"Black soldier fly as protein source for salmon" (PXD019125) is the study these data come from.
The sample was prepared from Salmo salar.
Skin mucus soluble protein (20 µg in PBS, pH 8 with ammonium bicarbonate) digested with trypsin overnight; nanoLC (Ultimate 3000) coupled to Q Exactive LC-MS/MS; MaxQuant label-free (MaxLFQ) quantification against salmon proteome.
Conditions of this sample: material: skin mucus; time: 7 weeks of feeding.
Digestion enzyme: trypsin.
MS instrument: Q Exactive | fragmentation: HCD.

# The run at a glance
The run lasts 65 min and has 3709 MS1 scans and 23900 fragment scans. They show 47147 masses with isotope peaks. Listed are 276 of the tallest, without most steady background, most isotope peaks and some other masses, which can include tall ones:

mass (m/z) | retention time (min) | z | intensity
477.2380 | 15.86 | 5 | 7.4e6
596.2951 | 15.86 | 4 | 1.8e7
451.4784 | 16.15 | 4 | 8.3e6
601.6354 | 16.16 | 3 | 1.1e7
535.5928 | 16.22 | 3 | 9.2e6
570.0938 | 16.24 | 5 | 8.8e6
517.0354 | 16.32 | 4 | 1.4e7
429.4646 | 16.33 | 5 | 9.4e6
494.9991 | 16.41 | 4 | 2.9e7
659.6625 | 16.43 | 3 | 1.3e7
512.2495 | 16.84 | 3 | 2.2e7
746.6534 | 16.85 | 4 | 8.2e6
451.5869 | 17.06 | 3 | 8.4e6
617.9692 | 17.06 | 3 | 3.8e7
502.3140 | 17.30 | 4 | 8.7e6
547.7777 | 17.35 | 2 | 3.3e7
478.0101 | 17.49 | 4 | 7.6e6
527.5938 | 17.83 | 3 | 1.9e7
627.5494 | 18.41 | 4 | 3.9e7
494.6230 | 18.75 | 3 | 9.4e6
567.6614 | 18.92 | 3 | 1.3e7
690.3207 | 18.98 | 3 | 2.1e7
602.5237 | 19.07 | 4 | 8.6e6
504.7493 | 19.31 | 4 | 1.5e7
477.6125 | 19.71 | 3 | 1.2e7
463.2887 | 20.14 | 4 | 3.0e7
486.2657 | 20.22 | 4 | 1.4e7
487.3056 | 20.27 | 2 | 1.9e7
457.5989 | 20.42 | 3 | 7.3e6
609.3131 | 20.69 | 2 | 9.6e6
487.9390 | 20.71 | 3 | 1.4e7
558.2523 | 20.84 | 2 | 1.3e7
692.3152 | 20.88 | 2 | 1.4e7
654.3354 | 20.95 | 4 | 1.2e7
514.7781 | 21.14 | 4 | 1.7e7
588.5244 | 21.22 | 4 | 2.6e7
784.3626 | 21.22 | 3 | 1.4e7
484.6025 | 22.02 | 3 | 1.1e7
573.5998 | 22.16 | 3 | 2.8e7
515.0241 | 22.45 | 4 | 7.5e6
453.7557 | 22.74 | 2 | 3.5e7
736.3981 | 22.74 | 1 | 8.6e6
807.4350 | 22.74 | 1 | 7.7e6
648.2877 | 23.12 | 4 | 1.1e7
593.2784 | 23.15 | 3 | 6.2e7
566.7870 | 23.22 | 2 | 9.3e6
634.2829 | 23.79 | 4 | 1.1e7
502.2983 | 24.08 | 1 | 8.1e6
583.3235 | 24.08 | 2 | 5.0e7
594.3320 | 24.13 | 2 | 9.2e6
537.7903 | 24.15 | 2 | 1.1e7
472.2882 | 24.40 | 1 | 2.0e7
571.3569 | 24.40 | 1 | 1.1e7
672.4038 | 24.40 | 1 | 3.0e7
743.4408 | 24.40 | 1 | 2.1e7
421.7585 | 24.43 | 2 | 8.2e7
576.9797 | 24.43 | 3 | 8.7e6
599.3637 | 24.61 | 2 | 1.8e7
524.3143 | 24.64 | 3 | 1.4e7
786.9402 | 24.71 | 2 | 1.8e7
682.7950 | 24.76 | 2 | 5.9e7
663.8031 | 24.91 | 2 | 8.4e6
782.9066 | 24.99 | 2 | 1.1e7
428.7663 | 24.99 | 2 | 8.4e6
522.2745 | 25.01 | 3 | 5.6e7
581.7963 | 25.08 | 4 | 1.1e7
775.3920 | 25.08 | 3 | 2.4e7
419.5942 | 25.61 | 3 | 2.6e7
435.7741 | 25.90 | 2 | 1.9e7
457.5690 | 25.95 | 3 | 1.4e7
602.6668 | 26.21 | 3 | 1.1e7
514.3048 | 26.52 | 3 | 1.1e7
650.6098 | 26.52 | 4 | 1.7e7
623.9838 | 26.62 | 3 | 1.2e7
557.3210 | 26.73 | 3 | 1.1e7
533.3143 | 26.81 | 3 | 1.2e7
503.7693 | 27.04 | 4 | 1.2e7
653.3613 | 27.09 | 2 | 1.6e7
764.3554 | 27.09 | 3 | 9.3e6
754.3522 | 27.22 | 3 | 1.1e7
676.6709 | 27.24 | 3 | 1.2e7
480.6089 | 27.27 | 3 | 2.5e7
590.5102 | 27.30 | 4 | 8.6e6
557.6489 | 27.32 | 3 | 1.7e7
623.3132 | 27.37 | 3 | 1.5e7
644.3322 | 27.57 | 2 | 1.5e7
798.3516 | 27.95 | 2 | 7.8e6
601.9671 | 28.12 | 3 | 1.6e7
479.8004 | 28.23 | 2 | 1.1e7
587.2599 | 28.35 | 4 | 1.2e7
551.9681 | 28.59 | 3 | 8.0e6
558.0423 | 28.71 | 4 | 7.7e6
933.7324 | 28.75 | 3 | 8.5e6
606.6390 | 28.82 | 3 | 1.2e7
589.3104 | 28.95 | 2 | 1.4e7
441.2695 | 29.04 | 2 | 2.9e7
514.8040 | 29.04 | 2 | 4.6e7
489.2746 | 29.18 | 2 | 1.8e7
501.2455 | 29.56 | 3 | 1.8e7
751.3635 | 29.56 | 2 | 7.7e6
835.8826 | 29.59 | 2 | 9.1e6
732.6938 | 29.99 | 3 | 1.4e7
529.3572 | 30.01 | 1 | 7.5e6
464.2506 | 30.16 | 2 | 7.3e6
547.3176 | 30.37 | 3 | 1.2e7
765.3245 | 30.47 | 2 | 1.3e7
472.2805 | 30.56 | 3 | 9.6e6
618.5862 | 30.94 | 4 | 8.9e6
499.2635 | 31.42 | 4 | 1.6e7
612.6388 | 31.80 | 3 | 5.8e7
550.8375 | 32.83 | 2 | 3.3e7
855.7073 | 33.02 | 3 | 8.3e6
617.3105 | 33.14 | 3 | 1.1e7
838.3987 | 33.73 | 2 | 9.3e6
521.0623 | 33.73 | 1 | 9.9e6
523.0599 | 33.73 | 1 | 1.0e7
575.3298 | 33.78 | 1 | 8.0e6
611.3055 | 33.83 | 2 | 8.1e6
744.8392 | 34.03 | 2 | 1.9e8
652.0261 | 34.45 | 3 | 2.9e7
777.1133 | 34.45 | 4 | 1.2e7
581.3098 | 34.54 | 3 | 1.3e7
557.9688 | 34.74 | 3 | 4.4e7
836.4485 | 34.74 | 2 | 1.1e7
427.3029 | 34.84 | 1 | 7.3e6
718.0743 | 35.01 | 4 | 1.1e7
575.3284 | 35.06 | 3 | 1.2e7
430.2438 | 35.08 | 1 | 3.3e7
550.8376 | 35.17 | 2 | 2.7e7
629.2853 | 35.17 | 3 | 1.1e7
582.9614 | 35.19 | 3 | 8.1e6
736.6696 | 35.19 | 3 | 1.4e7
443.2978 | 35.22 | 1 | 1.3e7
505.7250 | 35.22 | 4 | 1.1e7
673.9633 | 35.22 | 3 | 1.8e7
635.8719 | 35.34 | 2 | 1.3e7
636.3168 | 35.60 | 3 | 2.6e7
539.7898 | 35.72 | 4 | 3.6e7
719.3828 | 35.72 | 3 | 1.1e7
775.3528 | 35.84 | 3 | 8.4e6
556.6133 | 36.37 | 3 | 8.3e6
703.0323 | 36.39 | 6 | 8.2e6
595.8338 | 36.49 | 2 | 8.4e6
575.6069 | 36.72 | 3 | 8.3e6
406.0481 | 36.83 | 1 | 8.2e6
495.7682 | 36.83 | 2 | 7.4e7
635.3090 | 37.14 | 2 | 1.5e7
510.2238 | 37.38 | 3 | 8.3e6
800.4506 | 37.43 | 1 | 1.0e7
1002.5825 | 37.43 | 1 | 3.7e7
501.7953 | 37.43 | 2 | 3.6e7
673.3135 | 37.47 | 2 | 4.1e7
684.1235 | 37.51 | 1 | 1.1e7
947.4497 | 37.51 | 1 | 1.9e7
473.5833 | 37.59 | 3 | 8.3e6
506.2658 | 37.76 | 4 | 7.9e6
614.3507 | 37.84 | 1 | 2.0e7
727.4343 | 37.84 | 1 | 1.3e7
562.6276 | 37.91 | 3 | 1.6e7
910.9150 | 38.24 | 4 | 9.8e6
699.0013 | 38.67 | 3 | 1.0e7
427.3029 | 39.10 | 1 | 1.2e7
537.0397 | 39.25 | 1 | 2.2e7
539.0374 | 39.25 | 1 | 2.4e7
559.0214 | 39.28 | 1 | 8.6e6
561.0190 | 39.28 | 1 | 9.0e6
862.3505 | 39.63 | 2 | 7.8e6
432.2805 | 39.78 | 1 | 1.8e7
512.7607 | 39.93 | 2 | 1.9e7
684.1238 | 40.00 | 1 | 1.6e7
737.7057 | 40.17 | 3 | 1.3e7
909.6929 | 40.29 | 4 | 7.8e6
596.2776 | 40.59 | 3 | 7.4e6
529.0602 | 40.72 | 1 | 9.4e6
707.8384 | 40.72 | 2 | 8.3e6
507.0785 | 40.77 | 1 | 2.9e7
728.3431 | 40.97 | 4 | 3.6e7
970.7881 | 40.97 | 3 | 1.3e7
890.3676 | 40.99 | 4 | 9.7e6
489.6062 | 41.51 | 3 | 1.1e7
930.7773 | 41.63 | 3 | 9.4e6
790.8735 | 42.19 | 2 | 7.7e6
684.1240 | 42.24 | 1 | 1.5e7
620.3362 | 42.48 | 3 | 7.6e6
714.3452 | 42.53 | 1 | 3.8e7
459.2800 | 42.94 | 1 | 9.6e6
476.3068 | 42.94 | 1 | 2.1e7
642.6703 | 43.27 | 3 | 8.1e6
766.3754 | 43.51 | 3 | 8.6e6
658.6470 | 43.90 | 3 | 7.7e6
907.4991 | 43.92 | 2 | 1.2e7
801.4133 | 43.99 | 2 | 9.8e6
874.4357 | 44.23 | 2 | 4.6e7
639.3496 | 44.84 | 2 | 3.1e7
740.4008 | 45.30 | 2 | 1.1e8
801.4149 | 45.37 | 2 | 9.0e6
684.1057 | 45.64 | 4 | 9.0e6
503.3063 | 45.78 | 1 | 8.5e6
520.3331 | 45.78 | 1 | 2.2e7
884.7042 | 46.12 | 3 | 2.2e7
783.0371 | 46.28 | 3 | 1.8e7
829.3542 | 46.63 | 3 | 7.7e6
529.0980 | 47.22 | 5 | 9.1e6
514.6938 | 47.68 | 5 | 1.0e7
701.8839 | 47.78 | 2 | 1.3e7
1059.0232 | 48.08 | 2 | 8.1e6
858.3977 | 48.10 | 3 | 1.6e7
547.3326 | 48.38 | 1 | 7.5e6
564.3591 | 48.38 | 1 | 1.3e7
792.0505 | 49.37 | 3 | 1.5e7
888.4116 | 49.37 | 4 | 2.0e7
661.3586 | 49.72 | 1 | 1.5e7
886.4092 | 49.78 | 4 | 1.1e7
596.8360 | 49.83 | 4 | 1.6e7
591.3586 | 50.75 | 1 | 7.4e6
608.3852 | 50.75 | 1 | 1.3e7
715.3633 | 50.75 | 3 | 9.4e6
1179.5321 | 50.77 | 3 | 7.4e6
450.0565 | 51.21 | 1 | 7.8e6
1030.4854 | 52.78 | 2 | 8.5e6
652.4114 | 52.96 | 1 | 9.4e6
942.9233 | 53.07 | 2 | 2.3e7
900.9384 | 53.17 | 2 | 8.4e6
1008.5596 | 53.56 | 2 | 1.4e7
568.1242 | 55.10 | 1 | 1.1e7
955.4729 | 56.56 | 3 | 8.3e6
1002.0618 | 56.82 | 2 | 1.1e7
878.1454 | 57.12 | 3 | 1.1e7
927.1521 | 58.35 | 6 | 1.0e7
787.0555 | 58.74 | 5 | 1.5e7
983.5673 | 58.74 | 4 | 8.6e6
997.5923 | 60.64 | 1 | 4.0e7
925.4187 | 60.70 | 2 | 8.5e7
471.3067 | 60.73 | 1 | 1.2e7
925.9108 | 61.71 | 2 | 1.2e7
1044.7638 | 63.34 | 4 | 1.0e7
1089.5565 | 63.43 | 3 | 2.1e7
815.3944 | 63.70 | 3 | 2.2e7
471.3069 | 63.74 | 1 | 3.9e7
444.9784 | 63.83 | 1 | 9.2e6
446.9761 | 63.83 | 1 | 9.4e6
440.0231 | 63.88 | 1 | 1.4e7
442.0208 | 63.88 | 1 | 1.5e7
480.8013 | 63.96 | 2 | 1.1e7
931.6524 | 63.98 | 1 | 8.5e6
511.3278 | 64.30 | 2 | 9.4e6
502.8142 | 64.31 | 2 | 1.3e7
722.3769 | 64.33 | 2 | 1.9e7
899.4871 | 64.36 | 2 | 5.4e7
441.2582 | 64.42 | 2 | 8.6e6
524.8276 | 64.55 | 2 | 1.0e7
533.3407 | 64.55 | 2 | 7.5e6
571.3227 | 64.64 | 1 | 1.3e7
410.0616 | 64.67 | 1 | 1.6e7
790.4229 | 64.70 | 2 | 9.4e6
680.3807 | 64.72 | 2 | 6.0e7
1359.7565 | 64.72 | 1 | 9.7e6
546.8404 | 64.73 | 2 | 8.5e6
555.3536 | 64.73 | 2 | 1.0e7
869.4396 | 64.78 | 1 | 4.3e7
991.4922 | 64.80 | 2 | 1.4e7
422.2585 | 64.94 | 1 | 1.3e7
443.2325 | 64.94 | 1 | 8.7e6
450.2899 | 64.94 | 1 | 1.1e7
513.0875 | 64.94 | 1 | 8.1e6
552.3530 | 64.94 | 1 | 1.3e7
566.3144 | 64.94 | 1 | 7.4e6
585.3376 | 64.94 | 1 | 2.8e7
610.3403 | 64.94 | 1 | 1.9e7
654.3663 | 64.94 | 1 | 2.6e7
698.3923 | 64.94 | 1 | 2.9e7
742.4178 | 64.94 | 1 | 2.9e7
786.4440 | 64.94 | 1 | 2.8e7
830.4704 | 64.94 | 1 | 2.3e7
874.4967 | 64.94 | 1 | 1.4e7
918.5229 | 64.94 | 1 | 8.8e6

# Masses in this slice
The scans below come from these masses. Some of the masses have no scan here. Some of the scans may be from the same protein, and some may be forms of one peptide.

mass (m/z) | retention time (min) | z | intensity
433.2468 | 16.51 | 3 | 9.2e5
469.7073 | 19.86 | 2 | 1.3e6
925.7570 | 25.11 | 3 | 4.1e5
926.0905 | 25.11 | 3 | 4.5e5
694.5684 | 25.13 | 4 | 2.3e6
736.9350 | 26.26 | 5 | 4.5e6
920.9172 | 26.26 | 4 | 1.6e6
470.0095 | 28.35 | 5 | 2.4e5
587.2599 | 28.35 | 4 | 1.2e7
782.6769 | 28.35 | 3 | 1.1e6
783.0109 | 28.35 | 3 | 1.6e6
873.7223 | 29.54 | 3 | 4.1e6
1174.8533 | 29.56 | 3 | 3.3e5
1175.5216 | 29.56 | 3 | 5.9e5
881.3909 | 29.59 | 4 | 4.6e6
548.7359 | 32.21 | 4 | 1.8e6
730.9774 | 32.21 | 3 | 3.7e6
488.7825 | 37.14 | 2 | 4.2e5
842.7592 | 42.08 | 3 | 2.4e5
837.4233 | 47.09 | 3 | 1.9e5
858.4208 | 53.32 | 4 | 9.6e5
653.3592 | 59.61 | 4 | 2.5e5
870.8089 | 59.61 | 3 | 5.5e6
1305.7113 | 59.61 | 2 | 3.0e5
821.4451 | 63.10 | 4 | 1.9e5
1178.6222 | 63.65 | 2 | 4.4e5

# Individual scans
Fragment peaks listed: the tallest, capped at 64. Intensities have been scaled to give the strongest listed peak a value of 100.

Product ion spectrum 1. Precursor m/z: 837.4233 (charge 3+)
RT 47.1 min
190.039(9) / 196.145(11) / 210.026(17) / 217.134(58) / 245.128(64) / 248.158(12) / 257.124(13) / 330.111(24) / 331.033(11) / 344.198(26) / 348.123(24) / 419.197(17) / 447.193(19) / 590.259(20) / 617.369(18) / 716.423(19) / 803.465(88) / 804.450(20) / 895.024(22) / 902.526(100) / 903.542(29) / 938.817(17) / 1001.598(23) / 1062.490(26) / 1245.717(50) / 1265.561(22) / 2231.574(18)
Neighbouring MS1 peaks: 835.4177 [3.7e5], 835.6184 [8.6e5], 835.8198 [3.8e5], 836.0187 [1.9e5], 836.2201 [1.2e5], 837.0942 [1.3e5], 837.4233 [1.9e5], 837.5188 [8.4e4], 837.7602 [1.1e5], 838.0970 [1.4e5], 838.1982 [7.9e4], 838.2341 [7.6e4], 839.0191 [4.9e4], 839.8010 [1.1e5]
Peptide: MSEVVEKDGSMAPFVVSVQQLTK as its M+1 isotope, 0.90
Interpreted peaks: 248.16 -> y2, 617.37 -> y5, 716.42 -> y6, 803.47 -> y7, 902.53 -> y8, 1001.60 -> y9, 1245.72 -> y11, 348.12 -> b3, 447.19 -> b4, 1062.49 -> b10, 330.11 -> b3-18, 419.20 -> a4, 217.13 -> int(PF-28), 245.13 -> int(PF), 257.12 -> int(QQ), 344.20 -> int(PFV)

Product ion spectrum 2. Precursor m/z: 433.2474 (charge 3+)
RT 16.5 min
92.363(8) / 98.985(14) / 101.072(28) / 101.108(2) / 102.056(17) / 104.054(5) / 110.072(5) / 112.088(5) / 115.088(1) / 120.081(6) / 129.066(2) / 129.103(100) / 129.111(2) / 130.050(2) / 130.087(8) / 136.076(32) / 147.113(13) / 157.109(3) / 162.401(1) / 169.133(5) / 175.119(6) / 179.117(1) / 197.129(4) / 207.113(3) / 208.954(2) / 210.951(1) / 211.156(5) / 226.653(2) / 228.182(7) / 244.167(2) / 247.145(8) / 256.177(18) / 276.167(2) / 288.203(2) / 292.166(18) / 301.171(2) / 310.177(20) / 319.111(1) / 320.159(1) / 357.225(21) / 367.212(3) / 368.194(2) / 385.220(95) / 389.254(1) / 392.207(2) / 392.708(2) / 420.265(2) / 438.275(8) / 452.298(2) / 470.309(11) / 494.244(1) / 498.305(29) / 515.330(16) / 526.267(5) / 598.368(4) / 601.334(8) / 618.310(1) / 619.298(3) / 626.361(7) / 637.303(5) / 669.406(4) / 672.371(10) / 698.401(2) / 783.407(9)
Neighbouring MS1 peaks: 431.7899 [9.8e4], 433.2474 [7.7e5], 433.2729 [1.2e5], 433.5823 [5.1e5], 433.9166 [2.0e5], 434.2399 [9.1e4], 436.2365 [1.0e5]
Peptide: RVEIQAYKYK, 0.99
Interpreted peaks: 147.11 -> y1, 310.18 -> y2, 438.28 -> y3, 601.33 -> y4, 301.17 -> y4^2, 672.37 -> y5, 256.18 -> b2, 385.22 -> b3, 498.31 -> b4, 626.36 -> b5, 129.10 -> y1-18, 130.09 -> y1-17, 292.17 -> y2-18, 783.41 -> y6-17, 392.21 -> y6-17^2, 367.21 -> b3-18, 368.19 -> b3-17, 228.18 -> a2, 357.23 -> a3, 470.31 -> a4, 598.37 -> a5, 526.27 -> int(AYKY), 101.07 -> immonium Q, 101.11 -> immonium K, 102.06 -> immonium E, 112.09 -> immonium R-17, 136.08 -> immonium Y

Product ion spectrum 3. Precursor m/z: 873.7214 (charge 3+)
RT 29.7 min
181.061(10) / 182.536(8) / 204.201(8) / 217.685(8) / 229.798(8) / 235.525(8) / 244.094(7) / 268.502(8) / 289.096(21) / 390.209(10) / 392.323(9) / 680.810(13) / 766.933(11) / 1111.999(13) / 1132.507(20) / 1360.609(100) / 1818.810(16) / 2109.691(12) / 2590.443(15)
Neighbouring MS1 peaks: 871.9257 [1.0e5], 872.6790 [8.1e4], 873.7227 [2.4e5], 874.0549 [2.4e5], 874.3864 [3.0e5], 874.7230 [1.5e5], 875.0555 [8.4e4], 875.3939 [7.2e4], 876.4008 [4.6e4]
Peptide: C(+57.02)QVQDGVQAC(+57.02)IPMSTGTC(+57.02)HVSGAR, 0.60
Interpreted peaks: 390.21 -> y4, 1132.51 -> y11, 1360.61 -> y13, 680.81 -> y13^2, 289.10 -> b2, 244.09 -> int(QD)

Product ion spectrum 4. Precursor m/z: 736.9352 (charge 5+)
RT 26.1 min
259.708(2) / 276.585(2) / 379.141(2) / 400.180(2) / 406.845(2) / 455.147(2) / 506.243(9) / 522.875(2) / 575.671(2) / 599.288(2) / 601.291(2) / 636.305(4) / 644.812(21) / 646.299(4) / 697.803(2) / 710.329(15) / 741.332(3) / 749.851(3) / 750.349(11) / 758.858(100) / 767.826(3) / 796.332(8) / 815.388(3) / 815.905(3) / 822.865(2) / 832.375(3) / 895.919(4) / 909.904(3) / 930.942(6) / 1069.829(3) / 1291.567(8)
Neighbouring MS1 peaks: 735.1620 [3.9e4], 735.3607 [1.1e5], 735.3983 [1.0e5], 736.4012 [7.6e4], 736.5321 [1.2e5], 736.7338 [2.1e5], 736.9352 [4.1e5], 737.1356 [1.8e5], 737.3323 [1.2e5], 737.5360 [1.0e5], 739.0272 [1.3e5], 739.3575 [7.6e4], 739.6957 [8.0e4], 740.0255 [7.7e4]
Peptide: FAC(+57.02)GPNEKC(+57.02)QVQDGVQAC(+57.02)IPMSTGTC(+57.02)HVSGARR as its M+2 isotope, 0.90
Interpreted peaks: 601.29 -> y11^2, 644.81 -> y12^2, 710.33 -> y13^2, 758.86 -> y14^2, 506.24 -> y14^3, 815.39 -> y15^2, 930.94 -> y17^2, 379.14 -> b3, 1291.57 -> b11, 767.83 -> b13^2, 796.33 -> b14^2, 909.90 -> b16^2, 636.31 -> y12-17^2, 749.85 -> y14-18^2, 750.35 -> y14-17^2, 400.18 -> int(VQDG)

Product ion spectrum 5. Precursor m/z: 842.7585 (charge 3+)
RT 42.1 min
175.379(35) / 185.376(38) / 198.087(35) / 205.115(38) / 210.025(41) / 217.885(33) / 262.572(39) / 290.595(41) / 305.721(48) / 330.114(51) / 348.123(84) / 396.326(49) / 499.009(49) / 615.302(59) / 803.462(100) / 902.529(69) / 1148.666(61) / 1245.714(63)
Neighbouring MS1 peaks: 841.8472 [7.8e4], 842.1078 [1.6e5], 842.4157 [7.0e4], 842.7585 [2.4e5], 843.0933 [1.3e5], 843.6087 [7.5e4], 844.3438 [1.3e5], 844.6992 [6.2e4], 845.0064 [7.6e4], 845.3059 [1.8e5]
Peptide: MSEVVEKDGSM(+15.99)APFVVSVQQLTK as its M+1 isotope, 0.60
Interpreted peaks: 803.46 -> y7, 902.53 -> y8, 1148.67 -> y10, 1245.71 -> y11, 348.12 -> b3, 330.11 -> b3-18

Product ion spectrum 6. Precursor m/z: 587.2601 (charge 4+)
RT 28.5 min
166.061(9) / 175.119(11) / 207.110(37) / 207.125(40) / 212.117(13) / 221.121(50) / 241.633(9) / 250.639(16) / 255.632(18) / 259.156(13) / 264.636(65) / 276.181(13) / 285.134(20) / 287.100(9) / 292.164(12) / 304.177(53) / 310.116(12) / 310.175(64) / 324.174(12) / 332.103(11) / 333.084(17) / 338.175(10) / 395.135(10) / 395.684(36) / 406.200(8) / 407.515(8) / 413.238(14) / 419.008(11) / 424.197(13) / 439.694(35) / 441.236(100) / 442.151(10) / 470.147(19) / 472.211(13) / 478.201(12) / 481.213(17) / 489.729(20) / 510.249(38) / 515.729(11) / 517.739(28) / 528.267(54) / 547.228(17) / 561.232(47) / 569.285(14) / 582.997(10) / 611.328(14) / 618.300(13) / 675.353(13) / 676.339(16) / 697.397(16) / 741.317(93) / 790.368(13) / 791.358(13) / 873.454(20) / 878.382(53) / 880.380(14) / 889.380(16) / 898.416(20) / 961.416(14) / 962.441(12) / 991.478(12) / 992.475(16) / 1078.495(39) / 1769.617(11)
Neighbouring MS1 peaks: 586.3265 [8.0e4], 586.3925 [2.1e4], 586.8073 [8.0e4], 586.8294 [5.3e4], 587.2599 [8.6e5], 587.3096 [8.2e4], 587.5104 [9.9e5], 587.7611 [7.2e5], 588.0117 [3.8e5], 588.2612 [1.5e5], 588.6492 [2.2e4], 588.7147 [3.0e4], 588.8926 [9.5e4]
Peptide: RFHSFDGNC(+57.02)FSLHGDC(+57.02)VYK, 0.99
Interpreted peaks: 310.18 -> y2, 569.29 -> y4, 741.32 -> y6, 878.38 -> y7, 439.69 -> y7^2, 991.48 -> y8, 1078.50 -> y9, 304.18 -> b2, 441.24 -> b3, 221.12 -> b3^2, 528.27 -> b4, 264.64 -> b4^2, 338.18 -> b5^2, 790.37 -> b6, 395.68 -> b6^2, 424.20 -> b7^2, 961.42 -> b8, 481.21 -> b8^2, 561.23 -> b9^2, 889.38 -> b15^2, 292.16 -> y2-18, 212.12 -> b3-18^2, 510.25 -> b4-18, 255.63 -> b4-18^2, 472.21 -> b8-18^2, 880.38 -> b15-18^2, 276.18 -> a2, 413.24 -> a3, 583.00 -> prec-17^4, 285.13 -> int(FH), 287.10 -> int(DGN), 310.12 -> int(HGD), 332.10 -> int(GNC(+57.02)), 333.08 -> int(GDC(+57.02)), 395.14 -> int(C(+57.02)FS), 470.15 -> int(HGDC(+57.02))

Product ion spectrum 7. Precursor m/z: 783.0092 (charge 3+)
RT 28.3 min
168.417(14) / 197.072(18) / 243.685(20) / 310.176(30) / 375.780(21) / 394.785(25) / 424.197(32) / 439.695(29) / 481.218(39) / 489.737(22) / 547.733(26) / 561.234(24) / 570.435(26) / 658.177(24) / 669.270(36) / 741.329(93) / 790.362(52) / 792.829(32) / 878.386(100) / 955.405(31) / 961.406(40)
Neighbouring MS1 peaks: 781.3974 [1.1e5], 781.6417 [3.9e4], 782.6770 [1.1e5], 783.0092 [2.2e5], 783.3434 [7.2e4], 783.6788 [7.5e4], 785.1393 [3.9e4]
Peptide: RFHSFDGNC(+57.02)FSLHGDC(+57.02)VYK as its M+1 isotope, 0.90
Interpreted peaks: 310.18 -> y2, 741.33 -> y6, 878.39 -> y7, 439.70 -> y7^2, 790.36 -> b6, 424.20 -> b7^2, 481.22 -> b8^2, 561.23 -> b9^2, 669.27 -> b11-18^2

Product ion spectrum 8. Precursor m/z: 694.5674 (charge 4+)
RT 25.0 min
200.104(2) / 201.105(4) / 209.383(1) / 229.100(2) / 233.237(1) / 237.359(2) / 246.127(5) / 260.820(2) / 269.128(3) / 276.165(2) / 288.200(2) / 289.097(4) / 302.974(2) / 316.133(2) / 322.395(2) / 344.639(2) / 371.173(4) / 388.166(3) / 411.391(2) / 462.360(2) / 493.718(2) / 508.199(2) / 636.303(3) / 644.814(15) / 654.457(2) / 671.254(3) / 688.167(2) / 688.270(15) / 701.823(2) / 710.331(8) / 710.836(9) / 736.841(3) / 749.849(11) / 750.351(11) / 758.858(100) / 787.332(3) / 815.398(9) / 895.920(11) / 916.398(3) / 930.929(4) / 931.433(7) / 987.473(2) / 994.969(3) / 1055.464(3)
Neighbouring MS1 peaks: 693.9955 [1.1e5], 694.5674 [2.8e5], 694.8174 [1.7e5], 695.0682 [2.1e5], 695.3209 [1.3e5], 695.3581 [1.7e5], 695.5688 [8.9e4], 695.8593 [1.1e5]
Peptide: C(+57.02)QVQDGVQAC(+57.02)IPMSTGTC(+57.02)HVSGARR, 0.90
Interpreted peaks: 644.81 -> y12^2, 710.33 -> y13^2, 758.86 -> y14^2, 815.40 -> y15^2, 930.93 -> y17^2, 994.97 -> y18^2, 289.10 -> b2, 388.17 -> b3, 688.27 -> b6, 787.33 -> b7, 636.30 -> y12-17^2, 701.82 -> y13-17^2, 749.85 -> y14-18^2, 750.35 -> y14-17^2, 671.25 -> b6-17, 200.10 -> int(QA), 201.11 -> int(PM-28), 229.10 -> int(PM), 316.13 -> int(PMS), 371.17 -> int(C(+57.02)IP), 710.84 -> y13^2 iso1, 931.43 -> y17^2 iso1

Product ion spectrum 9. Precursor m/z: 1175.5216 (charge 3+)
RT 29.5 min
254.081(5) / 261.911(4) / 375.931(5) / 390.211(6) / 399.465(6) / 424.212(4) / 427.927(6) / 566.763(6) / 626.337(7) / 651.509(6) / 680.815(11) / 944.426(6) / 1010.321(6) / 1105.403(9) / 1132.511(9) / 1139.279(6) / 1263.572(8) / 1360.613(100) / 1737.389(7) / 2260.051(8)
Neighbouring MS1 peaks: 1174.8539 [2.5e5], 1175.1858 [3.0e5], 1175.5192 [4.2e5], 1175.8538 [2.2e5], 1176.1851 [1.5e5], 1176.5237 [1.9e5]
Peptide: FAC(+57.02)GPNEKC(+57.02)QVQDGVQAC(+57.02)IPMSTGTC(+57.02)HVSGAR as its M+2 isotope, 0.60
Interpreted peaks: 390.21 -> y4, 626.34 -> y6, 944.43 -> y9, 1132.51 -> y11, 566.76 -> y11^2, 1263.57 -> y12, 1360.61 -> y13, 680.82 -> y13^2

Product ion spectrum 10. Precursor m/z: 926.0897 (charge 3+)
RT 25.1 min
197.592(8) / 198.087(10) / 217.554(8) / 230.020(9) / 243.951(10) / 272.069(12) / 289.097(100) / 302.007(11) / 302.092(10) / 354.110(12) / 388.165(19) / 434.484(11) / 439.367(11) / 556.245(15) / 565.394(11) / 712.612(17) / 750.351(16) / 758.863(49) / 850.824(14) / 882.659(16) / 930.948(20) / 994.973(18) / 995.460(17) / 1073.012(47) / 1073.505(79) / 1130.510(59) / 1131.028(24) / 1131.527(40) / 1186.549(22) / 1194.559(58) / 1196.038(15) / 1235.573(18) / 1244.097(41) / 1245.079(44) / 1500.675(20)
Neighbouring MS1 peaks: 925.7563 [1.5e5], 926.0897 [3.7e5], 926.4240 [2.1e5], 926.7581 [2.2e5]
Peptide: C(+57.02)QVQDGVQAC(+57.02)IPMSTGTC(+57.02)HVSGARR as its M+1 isotope, 0.90
Interpreted peaks: 758.86 -> y14^2, 930.95 -> y17^2, 994.97 -> y18^2, 1073.01 -> y20^2, 1130.51 -> y21^2, 1194.56 -> y22^2, 1244.10 -> y23^2, 289.10 -> b2, 388.17 -> b3, 750.35 -> y14-17^2, 1235.57 -> y23-17^2, 272.07 -> b2-17, 1073.51 -> y20^2 iso1

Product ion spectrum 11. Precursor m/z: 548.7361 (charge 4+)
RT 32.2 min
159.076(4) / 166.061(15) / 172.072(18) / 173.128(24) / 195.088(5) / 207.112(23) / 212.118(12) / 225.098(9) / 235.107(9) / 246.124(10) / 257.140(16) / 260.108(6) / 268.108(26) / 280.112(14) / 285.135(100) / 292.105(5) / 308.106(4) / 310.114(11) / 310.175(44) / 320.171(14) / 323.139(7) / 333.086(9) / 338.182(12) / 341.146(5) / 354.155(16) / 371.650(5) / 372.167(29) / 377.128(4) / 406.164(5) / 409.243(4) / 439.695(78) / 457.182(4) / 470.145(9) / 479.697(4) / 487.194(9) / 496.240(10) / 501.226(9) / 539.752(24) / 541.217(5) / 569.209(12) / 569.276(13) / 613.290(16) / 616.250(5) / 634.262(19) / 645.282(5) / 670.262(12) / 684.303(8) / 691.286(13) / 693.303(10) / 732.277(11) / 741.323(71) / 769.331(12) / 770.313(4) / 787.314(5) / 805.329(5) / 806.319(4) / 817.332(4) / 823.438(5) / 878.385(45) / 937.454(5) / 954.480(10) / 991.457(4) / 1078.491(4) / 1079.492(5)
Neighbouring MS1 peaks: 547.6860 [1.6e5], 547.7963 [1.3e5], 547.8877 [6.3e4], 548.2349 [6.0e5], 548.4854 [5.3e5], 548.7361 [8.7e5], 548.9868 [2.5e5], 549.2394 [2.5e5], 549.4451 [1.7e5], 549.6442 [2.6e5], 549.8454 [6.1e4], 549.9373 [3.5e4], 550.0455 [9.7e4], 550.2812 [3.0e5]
Peptide: FHSFDGNC(+57.02)FSLHGDC(+57.02)VYK as its M+2 isotope, 0.99
Interpreted peaks: 310.18 -> y2, 409.24 -> y3, 569.28 -> y4, 684.30 -> y5, 741.32 -> y6, 878.39 -> y7, 439.70 -> y7^2, 991.46 -> y8, 496.24 -> y8^2, 1078.49 -> y9, 539.75 -> y9^2, 613.29 -> y10^2, 693.30 -> y11^2, 285.14 -> b2, 372.17 -> b3, 634.26 -> b5, 691.29 -> b6, 805.33 -> b7, 541.22 -> b14^3, 770.31 -> y13-17^2, 354.16 -> b3-18, 501.23 -> b4-18, 616.25 -> b5-18, 787.31 -> b7-18, 257.14 -> a2, 172.07 -> int(GN), 195.09 -> int(HG), 207.11 -> int(SF-28), 225.10 -> int(HS), 235.11 -> int(SF), 260.11 -> int(C(+57.02)V), 280.11 -> int(C(+57.02)F-28), 308.11 -> int(C(+57.02)F), 310.11 -> int(HGD), 320.17 -> int(SLH-18), 333.09 -> int(GDC(+57.02)), 338.18 -> int(SLH), 470.15 -> int(HGDC(+57.02)), 487.19 -> int(HSFD), 1079.49 -> y9 iso1

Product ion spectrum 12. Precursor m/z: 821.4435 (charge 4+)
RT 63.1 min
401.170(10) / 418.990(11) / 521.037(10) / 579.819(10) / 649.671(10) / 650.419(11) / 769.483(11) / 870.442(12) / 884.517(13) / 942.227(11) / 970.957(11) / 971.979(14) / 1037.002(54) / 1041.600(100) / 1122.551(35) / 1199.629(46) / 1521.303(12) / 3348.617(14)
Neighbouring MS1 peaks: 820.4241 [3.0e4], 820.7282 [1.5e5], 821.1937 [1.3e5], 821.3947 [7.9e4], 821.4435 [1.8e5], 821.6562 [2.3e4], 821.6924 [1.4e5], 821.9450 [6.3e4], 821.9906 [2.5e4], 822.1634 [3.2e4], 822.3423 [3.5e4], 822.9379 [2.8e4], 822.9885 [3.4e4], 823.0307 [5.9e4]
Peptide: ISMSPRVIWEITVDDVATNLPLSLGDGKVR as its M+1 isotope, 0.40; alternatively ISMSPRVIWEIMVDDVAANLPLSLGDGKVR as its M+1 isotope, 0.15
More than one peptide fits the precursor and some of the fragments.
Interpreted peaks (top candidate): 1041.60 -> y10, 884.52 -> b8, 1199.63 -> b10, 401.17 -> int(DDVA)

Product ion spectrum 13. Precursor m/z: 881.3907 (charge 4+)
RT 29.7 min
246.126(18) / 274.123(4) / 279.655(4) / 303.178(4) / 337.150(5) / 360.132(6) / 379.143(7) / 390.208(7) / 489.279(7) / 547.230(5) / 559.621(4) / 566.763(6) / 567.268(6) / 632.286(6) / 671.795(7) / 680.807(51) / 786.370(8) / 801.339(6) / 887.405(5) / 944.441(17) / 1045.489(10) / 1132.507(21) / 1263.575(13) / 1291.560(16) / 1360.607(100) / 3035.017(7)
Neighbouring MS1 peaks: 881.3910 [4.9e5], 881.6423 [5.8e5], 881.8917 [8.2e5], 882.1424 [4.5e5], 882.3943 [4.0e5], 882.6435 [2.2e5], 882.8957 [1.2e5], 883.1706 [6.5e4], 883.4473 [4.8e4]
Peptide: FAC(+57.02)GPNEKC(+57.02)QVQDGVQAC(+57.02)IPMSTGTC(+57.02)HVSGAR, 0.90
Interpreted peaks: 303.18 -> y3, 390.21 -> y4, 489.28 -> y5, 786.37 -> y7, 887.41 -> y8, 944.44 -> y9, 1045.49 -> y10, 1132.51 -> y11, 566.76 -> y11^2, 1263.58 -> y12, 632.29 -> y12^2, 1360.61 -> y13, 680.81 -> y13^2, 379.14 -> b3, 1291.56 -> b11, 671.80 -> y13-18^2, 246.13 -> int(C(+57.02)I-28), 274.12 -> int(C(+57.02)I), 360.13 -> int(QAC(+57.02)), 567.27 -> y11^2 iso1

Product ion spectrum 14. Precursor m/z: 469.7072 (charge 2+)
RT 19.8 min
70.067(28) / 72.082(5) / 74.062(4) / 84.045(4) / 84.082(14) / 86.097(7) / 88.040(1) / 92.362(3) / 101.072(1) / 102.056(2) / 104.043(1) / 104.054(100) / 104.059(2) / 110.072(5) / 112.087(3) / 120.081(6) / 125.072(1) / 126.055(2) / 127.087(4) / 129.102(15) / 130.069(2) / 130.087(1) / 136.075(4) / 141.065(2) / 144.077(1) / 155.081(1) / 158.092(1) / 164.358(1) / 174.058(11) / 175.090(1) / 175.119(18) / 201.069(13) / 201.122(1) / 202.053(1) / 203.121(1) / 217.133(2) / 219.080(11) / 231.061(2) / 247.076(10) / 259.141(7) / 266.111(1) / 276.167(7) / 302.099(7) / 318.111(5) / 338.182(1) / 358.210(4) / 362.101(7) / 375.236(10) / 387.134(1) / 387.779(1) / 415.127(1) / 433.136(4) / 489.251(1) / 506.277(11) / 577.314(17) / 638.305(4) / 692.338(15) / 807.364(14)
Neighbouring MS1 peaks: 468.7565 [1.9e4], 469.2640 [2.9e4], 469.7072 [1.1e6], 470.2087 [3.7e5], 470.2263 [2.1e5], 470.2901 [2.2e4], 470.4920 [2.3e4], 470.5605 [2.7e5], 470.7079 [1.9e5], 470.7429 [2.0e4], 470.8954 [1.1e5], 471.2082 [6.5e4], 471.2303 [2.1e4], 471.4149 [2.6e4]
Peptide: MDDAMVTR, 0.99
Interpreted peaks: 175.12 -> y1, 276.17 -> y2, 375.24 -> y3, 506.28 -> y4, 577.31 -> y5, 692.34 -> y6, 807.36 -> y7, 247.08 -> b2, 362.10 -> b3, 433.14 -> b4, 158.09 -> y1-17, 259.14 -> y2-17, 358.21 -> y3-17, 489.25 -> y4-17, 415.13 -> b4-18, 219.08 -> a2, 201.12 -> int(VT), 231.06 -> int(DD), 302.10 -> int(DDA), 318.11 -> int(DAM), 72.08 -> immonium V, 88.04 -> immonium D, 104.05 -> immonium M, 112.09 -> immonium R-17

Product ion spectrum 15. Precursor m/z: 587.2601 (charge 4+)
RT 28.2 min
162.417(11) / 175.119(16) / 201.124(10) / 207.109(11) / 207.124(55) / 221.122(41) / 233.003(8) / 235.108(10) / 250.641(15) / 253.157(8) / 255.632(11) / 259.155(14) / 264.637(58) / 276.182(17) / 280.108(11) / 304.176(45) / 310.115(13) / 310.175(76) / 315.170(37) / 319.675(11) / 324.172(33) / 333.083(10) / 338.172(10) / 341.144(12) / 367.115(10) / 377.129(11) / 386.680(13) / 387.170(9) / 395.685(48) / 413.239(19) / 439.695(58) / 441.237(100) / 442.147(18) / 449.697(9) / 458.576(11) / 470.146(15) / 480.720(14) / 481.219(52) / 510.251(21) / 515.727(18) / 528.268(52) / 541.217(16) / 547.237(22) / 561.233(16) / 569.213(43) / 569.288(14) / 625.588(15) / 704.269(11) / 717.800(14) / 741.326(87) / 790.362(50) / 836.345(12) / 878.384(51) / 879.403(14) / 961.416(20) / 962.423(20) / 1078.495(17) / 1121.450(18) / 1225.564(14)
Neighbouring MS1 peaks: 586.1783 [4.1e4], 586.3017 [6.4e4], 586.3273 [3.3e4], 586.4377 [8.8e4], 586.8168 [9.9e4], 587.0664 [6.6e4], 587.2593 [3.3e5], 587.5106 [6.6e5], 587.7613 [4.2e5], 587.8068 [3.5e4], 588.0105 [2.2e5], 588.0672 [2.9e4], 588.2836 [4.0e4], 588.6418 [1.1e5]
Same precursor as scan 6 and at about the same time. Shared peaks include that scan's b8, b8^2, b9^2, y2, y6, y7, y7^2 and y9.
Peptide: RFHSFDGNC(+57.02)FSLHGDC(+57.02)VYK, 0.99
Interpreted peaks: 310.18 -> y2, 741.33 -> y6, 878.38 -> y7, 439.70 -> y7^2, 1078.50 -> y9, 1225.56 -> y10, 836.35 -> y14^2, 304.18 -> b2, 441.24 -> b3, 221.12 -> b3^2, 528.27 -> b4, 264.64 -> b4^2, 338.17 -> b5^2, 790.36 -> b6, 395.69 -> b6^2, 961.42 -> b8, 481.22 -> b8^2, 1121.45 -> b9, 561.23 -> b9^2, 510.25 -> b4-18, 255.63 -> b4-18^2, 386.68 -> b6-18^2, 387.17 -> b6-17^2, 276.18 -> a2, 413.24 -> a3, 201.12 -> int(SL), 235.11 -> int(SF), 310.12 -> int(HGD), 470.15 -> int(HGDC(+57.02)), 962.42 -> b8 iso1

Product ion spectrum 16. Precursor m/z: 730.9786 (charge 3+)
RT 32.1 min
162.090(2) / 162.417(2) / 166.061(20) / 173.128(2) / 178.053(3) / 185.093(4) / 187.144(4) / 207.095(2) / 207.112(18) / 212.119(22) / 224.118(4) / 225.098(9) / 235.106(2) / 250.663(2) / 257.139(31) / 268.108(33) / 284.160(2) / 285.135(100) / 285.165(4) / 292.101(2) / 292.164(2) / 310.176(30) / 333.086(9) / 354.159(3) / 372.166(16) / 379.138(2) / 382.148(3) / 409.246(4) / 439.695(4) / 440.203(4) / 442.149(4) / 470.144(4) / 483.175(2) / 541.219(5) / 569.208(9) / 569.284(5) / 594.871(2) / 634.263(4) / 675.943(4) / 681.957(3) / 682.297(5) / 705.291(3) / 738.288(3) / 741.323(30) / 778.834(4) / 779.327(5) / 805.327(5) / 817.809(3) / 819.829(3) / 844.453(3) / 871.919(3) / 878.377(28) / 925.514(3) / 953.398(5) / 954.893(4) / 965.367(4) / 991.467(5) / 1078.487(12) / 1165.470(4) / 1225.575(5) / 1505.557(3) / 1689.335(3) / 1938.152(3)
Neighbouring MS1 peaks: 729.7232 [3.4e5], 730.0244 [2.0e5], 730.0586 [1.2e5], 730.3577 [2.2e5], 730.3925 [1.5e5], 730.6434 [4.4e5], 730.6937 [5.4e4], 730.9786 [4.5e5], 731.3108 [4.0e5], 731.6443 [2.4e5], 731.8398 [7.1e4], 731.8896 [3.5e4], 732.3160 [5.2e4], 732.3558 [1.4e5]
Peptide: FHSFDGNC(+57.02)FSLHGDC(+57.02)VYK as its M+1 isotope, 0.99
Interpreted peaks: 310.18 -> y2, 409.25 -> y3, 741.32 -> y6, 878.38 -> y7, 439.70 -> y7^2, 991.47 -> y8, 1225.58 -> y10, 778.83 -> y13^2, 953.40 -> y16^2, 285.14 -> b2, 372.17 -> b3, 634.26 -> b5, 805.33 -> b7, 292.16 -> y2-18, 354.16 -> b3-18, 257.14 -> a2, 207.11 -> int(SF-28), 225.10 -> int(HS), 235.11 -> int(SF), 333.09 -> int(GDC(+57.02)), 470.14 -> int(HGDC(+57.02))

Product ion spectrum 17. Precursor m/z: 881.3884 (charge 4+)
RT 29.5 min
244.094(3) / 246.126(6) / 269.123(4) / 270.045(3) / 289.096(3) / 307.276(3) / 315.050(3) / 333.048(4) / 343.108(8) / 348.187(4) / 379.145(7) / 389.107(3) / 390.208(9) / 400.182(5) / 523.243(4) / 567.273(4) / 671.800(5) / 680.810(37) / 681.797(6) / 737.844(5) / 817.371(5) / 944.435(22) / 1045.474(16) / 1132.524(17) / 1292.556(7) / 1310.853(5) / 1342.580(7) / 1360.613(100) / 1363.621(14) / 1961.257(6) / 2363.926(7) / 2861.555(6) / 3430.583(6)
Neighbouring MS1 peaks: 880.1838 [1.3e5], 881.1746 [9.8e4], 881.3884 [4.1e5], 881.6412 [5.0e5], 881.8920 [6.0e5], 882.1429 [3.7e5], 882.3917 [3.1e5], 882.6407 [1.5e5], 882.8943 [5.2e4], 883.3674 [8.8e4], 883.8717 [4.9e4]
The same precursor as scan 13 and at about the same time. Shared peaks include scan 13's b3, y4, y9, y10, y11, y13 and y13^2.
Peptide: FAC(+57.02)GPNEKC(+57.02)QVQDGVQAC(+57.02)IPMSTGTC(+57.02)HVSGAR, 0.60
Interpreted peaks: 390.21 -> y4, 944.44 -> y9, 1045.47 -> y10, 523.24 -> y10^2, 1132.52 -> y11, 1360.61 -> y13, 680.81 -> y13^2, 817.37 -> y15^2, 379.15 -> b3, 1342.58 -> y13-18, 671.80 -> y13-18^2, 244.09 -> int(NE), 269.12 -> int(GPN), 289.10 -> int(C(+57.02)Q), 400.18 -> int(VQDG)

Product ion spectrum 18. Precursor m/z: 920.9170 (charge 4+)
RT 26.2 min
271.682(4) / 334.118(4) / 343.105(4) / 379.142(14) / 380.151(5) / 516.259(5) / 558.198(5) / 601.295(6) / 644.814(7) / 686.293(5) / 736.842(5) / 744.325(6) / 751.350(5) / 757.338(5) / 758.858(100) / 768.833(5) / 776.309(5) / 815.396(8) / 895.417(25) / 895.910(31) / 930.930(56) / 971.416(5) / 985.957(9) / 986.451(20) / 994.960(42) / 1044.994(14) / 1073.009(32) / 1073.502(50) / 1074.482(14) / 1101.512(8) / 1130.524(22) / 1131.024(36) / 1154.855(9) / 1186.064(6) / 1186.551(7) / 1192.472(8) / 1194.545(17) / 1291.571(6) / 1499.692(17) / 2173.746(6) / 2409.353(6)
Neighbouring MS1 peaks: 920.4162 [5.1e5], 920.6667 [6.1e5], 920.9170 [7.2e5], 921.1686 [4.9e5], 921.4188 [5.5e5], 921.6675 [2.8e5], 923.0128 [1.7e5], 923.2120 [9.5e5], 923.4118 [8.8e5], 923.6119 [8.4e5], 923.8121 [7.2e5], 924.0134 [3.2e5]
Peptide: FAC(+57.02)GPNEKC(+57.02)QVQDGVQAC(+57.02)IPMSTGTC(+57.02)HVSGARR as its M+2 isotope, 0.90
Interpreted peaks: 601.30 -> y11^2, 644.81 -> y12^2, 758.86 -> y14^2, 815.40 -> y15^2, 895.42 -> y16^2, 930.93 -> y17^2, 994.96 -> y18^2, 1073.01 -> y20^2, 1130.52 -> y21^2, 1194.55 -> y22^2, 379.14 -> b3, 776.31 -> b7, 1192.47 -> b10, 1291.57 -> b11, 1499.69 -> y14-17, 985.96 -> y18-18^2, 986.45 -> y18-17^2, 516.26 -> int(KC(+57.02)QV), 1073.50 -> y20^2 iso1, 1131.02 -> y21^2 iso1

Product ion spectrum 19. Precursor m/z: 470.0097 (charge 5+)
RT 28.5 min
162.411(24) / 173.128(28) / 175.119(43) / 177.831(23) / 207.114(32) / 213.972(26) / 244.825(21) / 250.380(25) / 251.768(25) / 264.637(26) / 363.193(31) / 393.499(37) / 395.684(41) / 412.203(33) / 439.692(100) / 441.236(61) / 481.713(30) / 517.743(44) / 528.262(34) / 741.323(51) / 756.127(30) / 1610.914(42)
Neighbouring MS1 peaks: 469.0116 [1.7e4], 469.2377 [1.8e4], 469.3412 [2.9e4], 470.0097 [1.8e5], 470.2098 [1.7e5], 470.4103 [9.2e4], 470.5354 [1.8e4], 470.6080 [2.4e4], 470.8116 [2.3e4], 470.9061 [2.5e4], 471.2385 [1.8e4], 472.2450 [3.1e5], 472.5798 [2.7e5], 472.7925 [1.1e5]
Same neutral mass as scan 6, at another charge and at about the same time. Recurring here: scan 6's b3, b4, b4^2, b6^2, y6 and y7^2.
Peptide: RFHSFDGNC(+57.02)FSLHGDC(+57.02)VYK, 0.90
Interpreted peaks: 741.32 -> y6, 439.69 -> y7^2, 441.24 -> b3, 528.26 -> b4, 264.64 -> b4^2, 395.68 -> b6^2

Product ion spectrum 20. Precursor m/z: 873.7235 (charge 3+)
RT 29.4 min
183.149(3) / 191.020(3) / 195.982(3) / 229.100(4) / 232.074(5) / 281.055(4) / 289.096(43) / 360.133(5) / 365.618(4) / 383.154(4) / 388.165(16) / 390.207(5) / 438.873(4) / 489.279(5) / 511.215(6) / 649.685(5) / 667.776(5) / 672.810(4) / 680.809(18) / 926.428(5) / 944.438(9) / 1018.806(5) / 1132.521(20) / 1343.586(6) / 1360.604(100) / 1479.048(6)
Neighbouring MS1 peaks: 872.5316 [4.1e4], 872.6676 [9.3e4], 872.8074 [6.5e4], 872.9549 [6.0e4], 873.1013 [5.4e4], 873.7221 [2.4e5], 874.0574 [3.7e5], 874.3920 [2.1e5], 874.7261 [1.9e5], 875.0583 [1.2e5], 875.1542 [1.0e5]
Relative to scan 8, the neutral mass is about 156.09 Da lighter. Recurring here: scan 8's b2 and b3. Shifted by that mass, divided by the ion's charge: scan 8's y14^2 to 680.81 (y13^2 here).
Peptide: C(+57.02)QVQDGVQAC(+57.02)IPMSTGTC(+57.02)HVSGAR, 0.90
Interpreted peaks: 390.21 -> y4, 489.28 -> y5, 944.44 -> y9, 1132.52 -> y11, 1360.60 -> y13, 680.81 -> y13^2, 289.10 -> b2, 388.17 -> b3, 926.43 -> y9-18, 1343.59 -> y13-17, 229.10 -> int(PM), 232.07 -> int(AC(+57.02)), 360.13 -> int(QAC(+57.02))

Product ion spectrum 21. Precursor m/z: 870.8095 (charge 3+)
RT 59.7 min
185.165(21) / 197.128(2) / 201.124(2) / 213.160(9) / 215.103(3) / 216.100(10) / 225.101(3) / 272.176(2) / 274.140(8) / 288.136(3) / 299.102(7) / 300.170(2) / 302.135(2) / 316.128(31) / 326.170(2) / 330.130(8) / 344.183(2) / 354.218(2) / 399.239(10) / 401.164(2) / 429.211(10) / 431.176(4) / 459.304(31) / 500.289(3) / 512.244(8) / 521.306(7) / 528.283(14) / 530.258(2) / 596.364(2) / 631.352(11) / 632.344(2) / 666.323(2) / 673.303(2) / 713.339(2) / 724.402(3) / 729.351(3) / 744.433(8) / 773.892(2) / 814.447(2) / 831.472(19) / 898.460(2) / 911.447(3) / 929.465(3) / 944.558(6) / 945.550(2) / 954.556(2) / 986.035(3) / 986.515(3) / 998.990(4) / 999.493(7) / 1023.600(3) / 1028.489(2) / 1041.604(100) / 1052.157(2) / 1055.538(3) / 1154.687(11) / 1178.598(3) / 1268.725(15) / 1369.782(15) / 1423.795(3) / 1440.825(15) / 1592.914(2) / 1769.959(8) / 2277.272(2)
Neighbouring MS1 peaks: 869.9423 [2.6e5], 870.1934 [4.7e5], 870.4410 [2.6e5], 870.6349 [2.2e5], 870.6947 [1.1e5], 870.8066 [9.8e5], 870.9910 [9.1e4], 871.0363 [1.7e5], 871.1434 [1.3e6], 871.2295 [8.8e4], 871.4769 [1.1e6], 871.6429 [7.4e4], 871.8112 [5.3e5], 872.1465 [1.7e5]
Peptide: VIWEITVDDVATNLPLSLGDGKVR, 0.99
Interpreted peaks: 459.30 -> y4, 631.35 -> y6, 744.43 -> y7, 831.47 -> y8, 944.56 -> y9, 1041.60 -> y10, 521.31 -> y10^2, 1154.69 -> y11, 1268.73 -> y12, 1369.78 -> y13, 1440.83 -> y14, 1769.96 -> y17, 213.16 -> b2, 399.24 -> b3, 528.28 -> b4, 814.45 -> y8-17, 1023.60 -> y10-18, 1423.80 -> y14-17, 724.40 -> b6-18, 185.17 -> a2, 500.29 -> a4, 201.12 -> int(TV), 215.10 -> int(VD), 216.10 -> int(TN), 272.18 -> int(IW-28), 288.14 -> int(WE-28), 300.17 -> int(IW), 316.13 -> int(WE), 326.17 -> int(EIT-18), 330.13 -> int(VDD), 344.18 -> int(EIT), 401.16 -> int(DDVA), 429.21 -> int(IWE), 431.18 -> int(TVDD), 530.26 -> int(WEIT)

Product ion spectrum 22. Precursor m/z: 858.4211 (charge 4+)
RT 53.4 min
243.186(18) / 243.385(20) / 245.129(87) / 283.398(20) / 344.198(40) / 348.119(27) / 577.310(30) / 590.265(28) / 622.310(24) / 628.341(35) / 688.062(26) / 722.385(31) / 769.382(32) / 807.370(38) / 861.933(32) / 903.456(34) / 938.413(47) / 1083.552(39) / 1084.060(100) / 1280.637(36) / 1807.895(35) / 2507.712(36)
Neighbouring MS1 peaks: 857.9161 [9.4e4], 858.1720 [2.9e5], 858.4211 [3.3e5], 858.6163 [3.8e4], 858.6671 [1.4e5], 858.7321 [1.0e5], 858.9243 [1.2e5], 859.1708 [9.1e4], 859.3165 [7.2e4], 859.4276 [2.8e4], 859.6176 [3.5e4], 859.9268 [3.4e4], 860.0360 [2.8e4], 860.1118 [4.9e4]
Peptide: MSEVVEKDGSMAPFVVSVQQLTKMDDAMVTR as its M+2 isotope, 0.60
Interpreted peaks: 577.31 -> y5, 807.37 -> y7, 938.41 -> y8, 1280.64 -> y11, 861.93 -> y15^2, 722.39 -> y19^3, 348.12 -> b3, 245.13 -> y4-17^2, 344.20 -> int(PFV)

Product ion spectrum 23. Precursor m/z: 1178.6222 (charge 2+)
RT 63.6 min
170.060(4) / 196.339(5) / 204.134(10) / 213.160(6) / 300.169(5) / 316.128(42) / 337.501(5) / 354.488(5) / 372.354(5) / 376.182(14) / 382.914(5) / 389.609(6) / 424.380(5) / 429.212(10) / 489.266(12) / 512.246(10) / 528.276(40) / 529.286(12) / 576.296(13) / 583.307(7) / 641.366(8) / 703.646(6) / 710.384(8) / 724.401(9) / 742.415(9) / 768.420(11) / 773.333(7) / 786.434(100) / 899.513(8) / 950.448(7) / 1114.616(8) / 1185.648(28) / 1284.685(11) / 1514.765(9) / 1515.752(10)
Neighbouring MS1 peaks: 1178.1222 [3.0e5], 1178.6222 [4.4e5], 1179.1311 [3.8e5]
Peptide: VIWEITVDDVATNLPLSLGDGK as its M+1 isotope, 0.99
Interpreted peaks: 204.13 -> y2, 376.18 -> y4, 489.27 -> y5, 576.30 -> y6, 786.43 -> y8, 899.51 -> y9, 1114.62 -> y11, 1185.65 -> y12, 1514.77 -> y15, 213.16 -> b2, 528.28 -> b4, 641.37 -> b5, 742.42 -> b6, 768.42 -> y8-18, 724.40 -> b6-18, 300.17 -> int(IW), 316.13 -> int(WE), 429.21 -> int(IWE), 583.31 -> int(PLSLGD)

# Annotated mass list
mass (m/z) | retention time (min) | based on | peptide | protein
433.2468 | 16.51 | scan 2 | RVEIQAYKYK | LOW QUALITY PROTEIN: IgGFc-binding protein (A0ABM3ECM6)
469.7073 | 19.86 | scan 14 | MDDAMVTR | LOW QUALITY PROTEIN: IgGFc-binding protein (A0ABM3ECM6)
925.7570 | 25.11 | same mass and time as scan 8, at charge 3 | C(+57.02)QVQDGVQAC(+57.02)IPMSTGTC(+57.02)HVSGARR | LOW QUALITY PROTEIN: IgGFc-binding protein (A0ABM3ECM6)
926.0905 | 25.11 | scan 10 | C(+57.02)QVQDGVQAC(+57.02)IPMSTGTC(+57.02)HVSGARR as its M+1 isotope | LOW QUALITY PROTEIN: IgGFc-binding protein (A0ABM3ECM6)
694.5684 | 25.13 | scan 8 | C(+57.02)QVQDGVQAC(+57.02)IPMSTGTC(+57.02)HVSGARR | LOW QUALITY PROTEIN: IgGFc-binding protein (A0ABM3ECM6)
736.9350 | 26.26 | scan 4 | FAC(+57.02)GPNEKC(+57.02)QVQDGVQAC(+57.02)IPMSTGTC(+57.02)HVSGARR as its M+2 isotope | LOW QUALITY PROTEIN: IgGFc-binding protein (A0ABM3ECM6)
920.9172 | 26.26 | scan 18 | FAC(+57.02)GPNEKC(+57.02)QVQDGVQAC(+57.02)IPMSTGTC(+57.02)HVSGARR as its M+2 isotope | LOW QUALITY PROTEIN: IgGFc-binding protein (A0ABM3ECM6)
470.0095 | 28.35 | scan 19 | RFHSFDGNC(+57.02)FSLHGDC(+57.02)VYK | LOW QUALITY PROTEIN: IgGFc-binding protein (A0ABM3ECM6)
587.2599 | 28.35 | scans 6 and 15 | RFHSFDGNC(+57.02)FSLHGDC(+57.02)VYK | LOW QUALITY PROTEIN: IgGFc-binding protein (A0ABM3ECM6)
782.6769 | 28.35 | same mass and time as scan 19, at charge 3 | RFHSFDGNC(+57.02)FSLHGDC(+57.02)VYK | LOW QUALITY PROTEIN: IgGFc-binding protein (A0ABM3ECM6)
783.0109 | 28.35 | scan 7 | RFHSFDGNC(+57.02)FSLHGDC(+57.02)VYK as its M+1 isotope | LOW QUALITY PROTEIN: IgGFc-binding protein (A0ABM3ECM6)
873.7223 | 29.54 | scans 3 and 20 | C(+57.02)QVQDGVQAC(+57.02)IPMSTGTC(+57.02)HVSGAR | LOW QUALITY PROTEIN: IgGFc-binding protein (A0ABM3ECM6)
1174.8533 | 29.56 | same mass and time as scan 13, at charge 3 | FAC(+57.02)GPNEKC(+57.02)QVQDGVQAC(+57.02)IPMSTGTC(+57.02)HVSGAR | LOW QUALITY PROTEIN: IgGFc-binding protein (A0ABM3ECM6)
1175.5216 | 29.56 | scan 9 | FAC(+57.02)GPNEKC(+57.02)QVQDGVQAC(+57.02)IPMSTGTC(+57.02)HVSGAR as its M+2 isotope (uncertain) | LOW QUALITY PROTEIN: IgGFc-binding protein (A0ABM3ECM6), if the peptide is right
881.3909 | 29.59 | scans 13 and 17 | FAC(+57.02)GPNEKC(+57.02)QVQDGVQAC(+57.02)IPMSTGTC(+57.02)HVSGAR | LOW QUALITY PROTEIN: IgGFc-binding protein (A0ABM3ECM6)
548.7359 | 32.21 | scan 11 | FHSFDGNC(+57.02)FSLHGDC(+57.02)VYK as its M+2 isotope | LOW QUALITY PROTEIN: IgGFc-binding protein (A0ABM3ECM6)
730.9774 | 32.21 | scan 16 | FHSFDGNC(+57.02)FSLHGDC(+57.02)VYK as its M+1 isotope | LOW QUALITY PROTEIN: IgGFc-binding protein (A0ABM3ECM6)
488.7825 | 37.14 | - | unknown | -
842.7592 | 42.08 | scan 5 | MSEVVEKDGSM(+15.99)APFVVSVQQLTK as its M+1 isotope (uncertain) | LOW QUALITY PROTEIN: IgGFc-binding protein (A0ABM3ECM6), if the peptide is right
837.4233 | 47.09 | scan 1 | MSEVVEKDGSMAPFVVSVQQLTK as its M+1 isotope | LOW QUALITY PROTEIN: IgGFc-binding protein (A0ABM3ECM6)
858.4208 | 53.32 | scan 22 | MSEVVEKDGSMAPFVVSVQQLTKMDDAMVTR as its M+2 isotope (uncertain) | LOW QUALITY PROTEIN: IgGFc-binding protein (A0ABM3ECM6), if the peptide is right
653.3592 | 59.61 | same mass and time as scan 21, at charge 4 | VIWEITVDDVATNLPLSLGDGKVR | LOW QUALITY PROTEIN: IgGFc-binding protein (A0ABM3ECM6)
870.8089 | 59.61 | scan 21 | VIWEITVDDVATNLPLSLGDGKVR | LOW QUALITY PROTEIN: IgGFc-binding protein (A0ABM3ECM6)
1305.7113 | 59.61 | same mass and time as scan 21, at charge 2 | VIWEITVDDVATNLPLSLGDGKVR | LOW QUALITY PROTEIN: IgGFc-binding protein (A0ABM3ECM6)
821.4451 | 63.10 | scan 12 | ISMSPRVIWEITVDDVATNLPLSLGDGKVR as its M+1 isotope (only a guess) | LOW QUALITY PROTEIN: IgGFc-binding protein (A0ABM3ECM6), if the peptide is right
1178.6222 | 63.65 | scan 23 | VIWEITVDDVATNLPLSLGDGK as its M+1 isotope | LOW QUALITY PROTEIN: IgGFc-binding protein (A0ABM3ECM6)

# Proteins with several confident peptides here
- Scans 1, 2, 4, 6, 7, 8, 10, 11, 13, 14, 15, 16, 18, 19, 20, 21 and 23: 11 peptides of LOW QUALITY PROTEIN: IgGFc-binding protein (LOC106595311, A0ABM3ECM6). These scans cover residues 1140-1231 and 1238-1261 of its 5912 residues. Scans 3, 5, 9, 12, 17 and 22 may belong here too.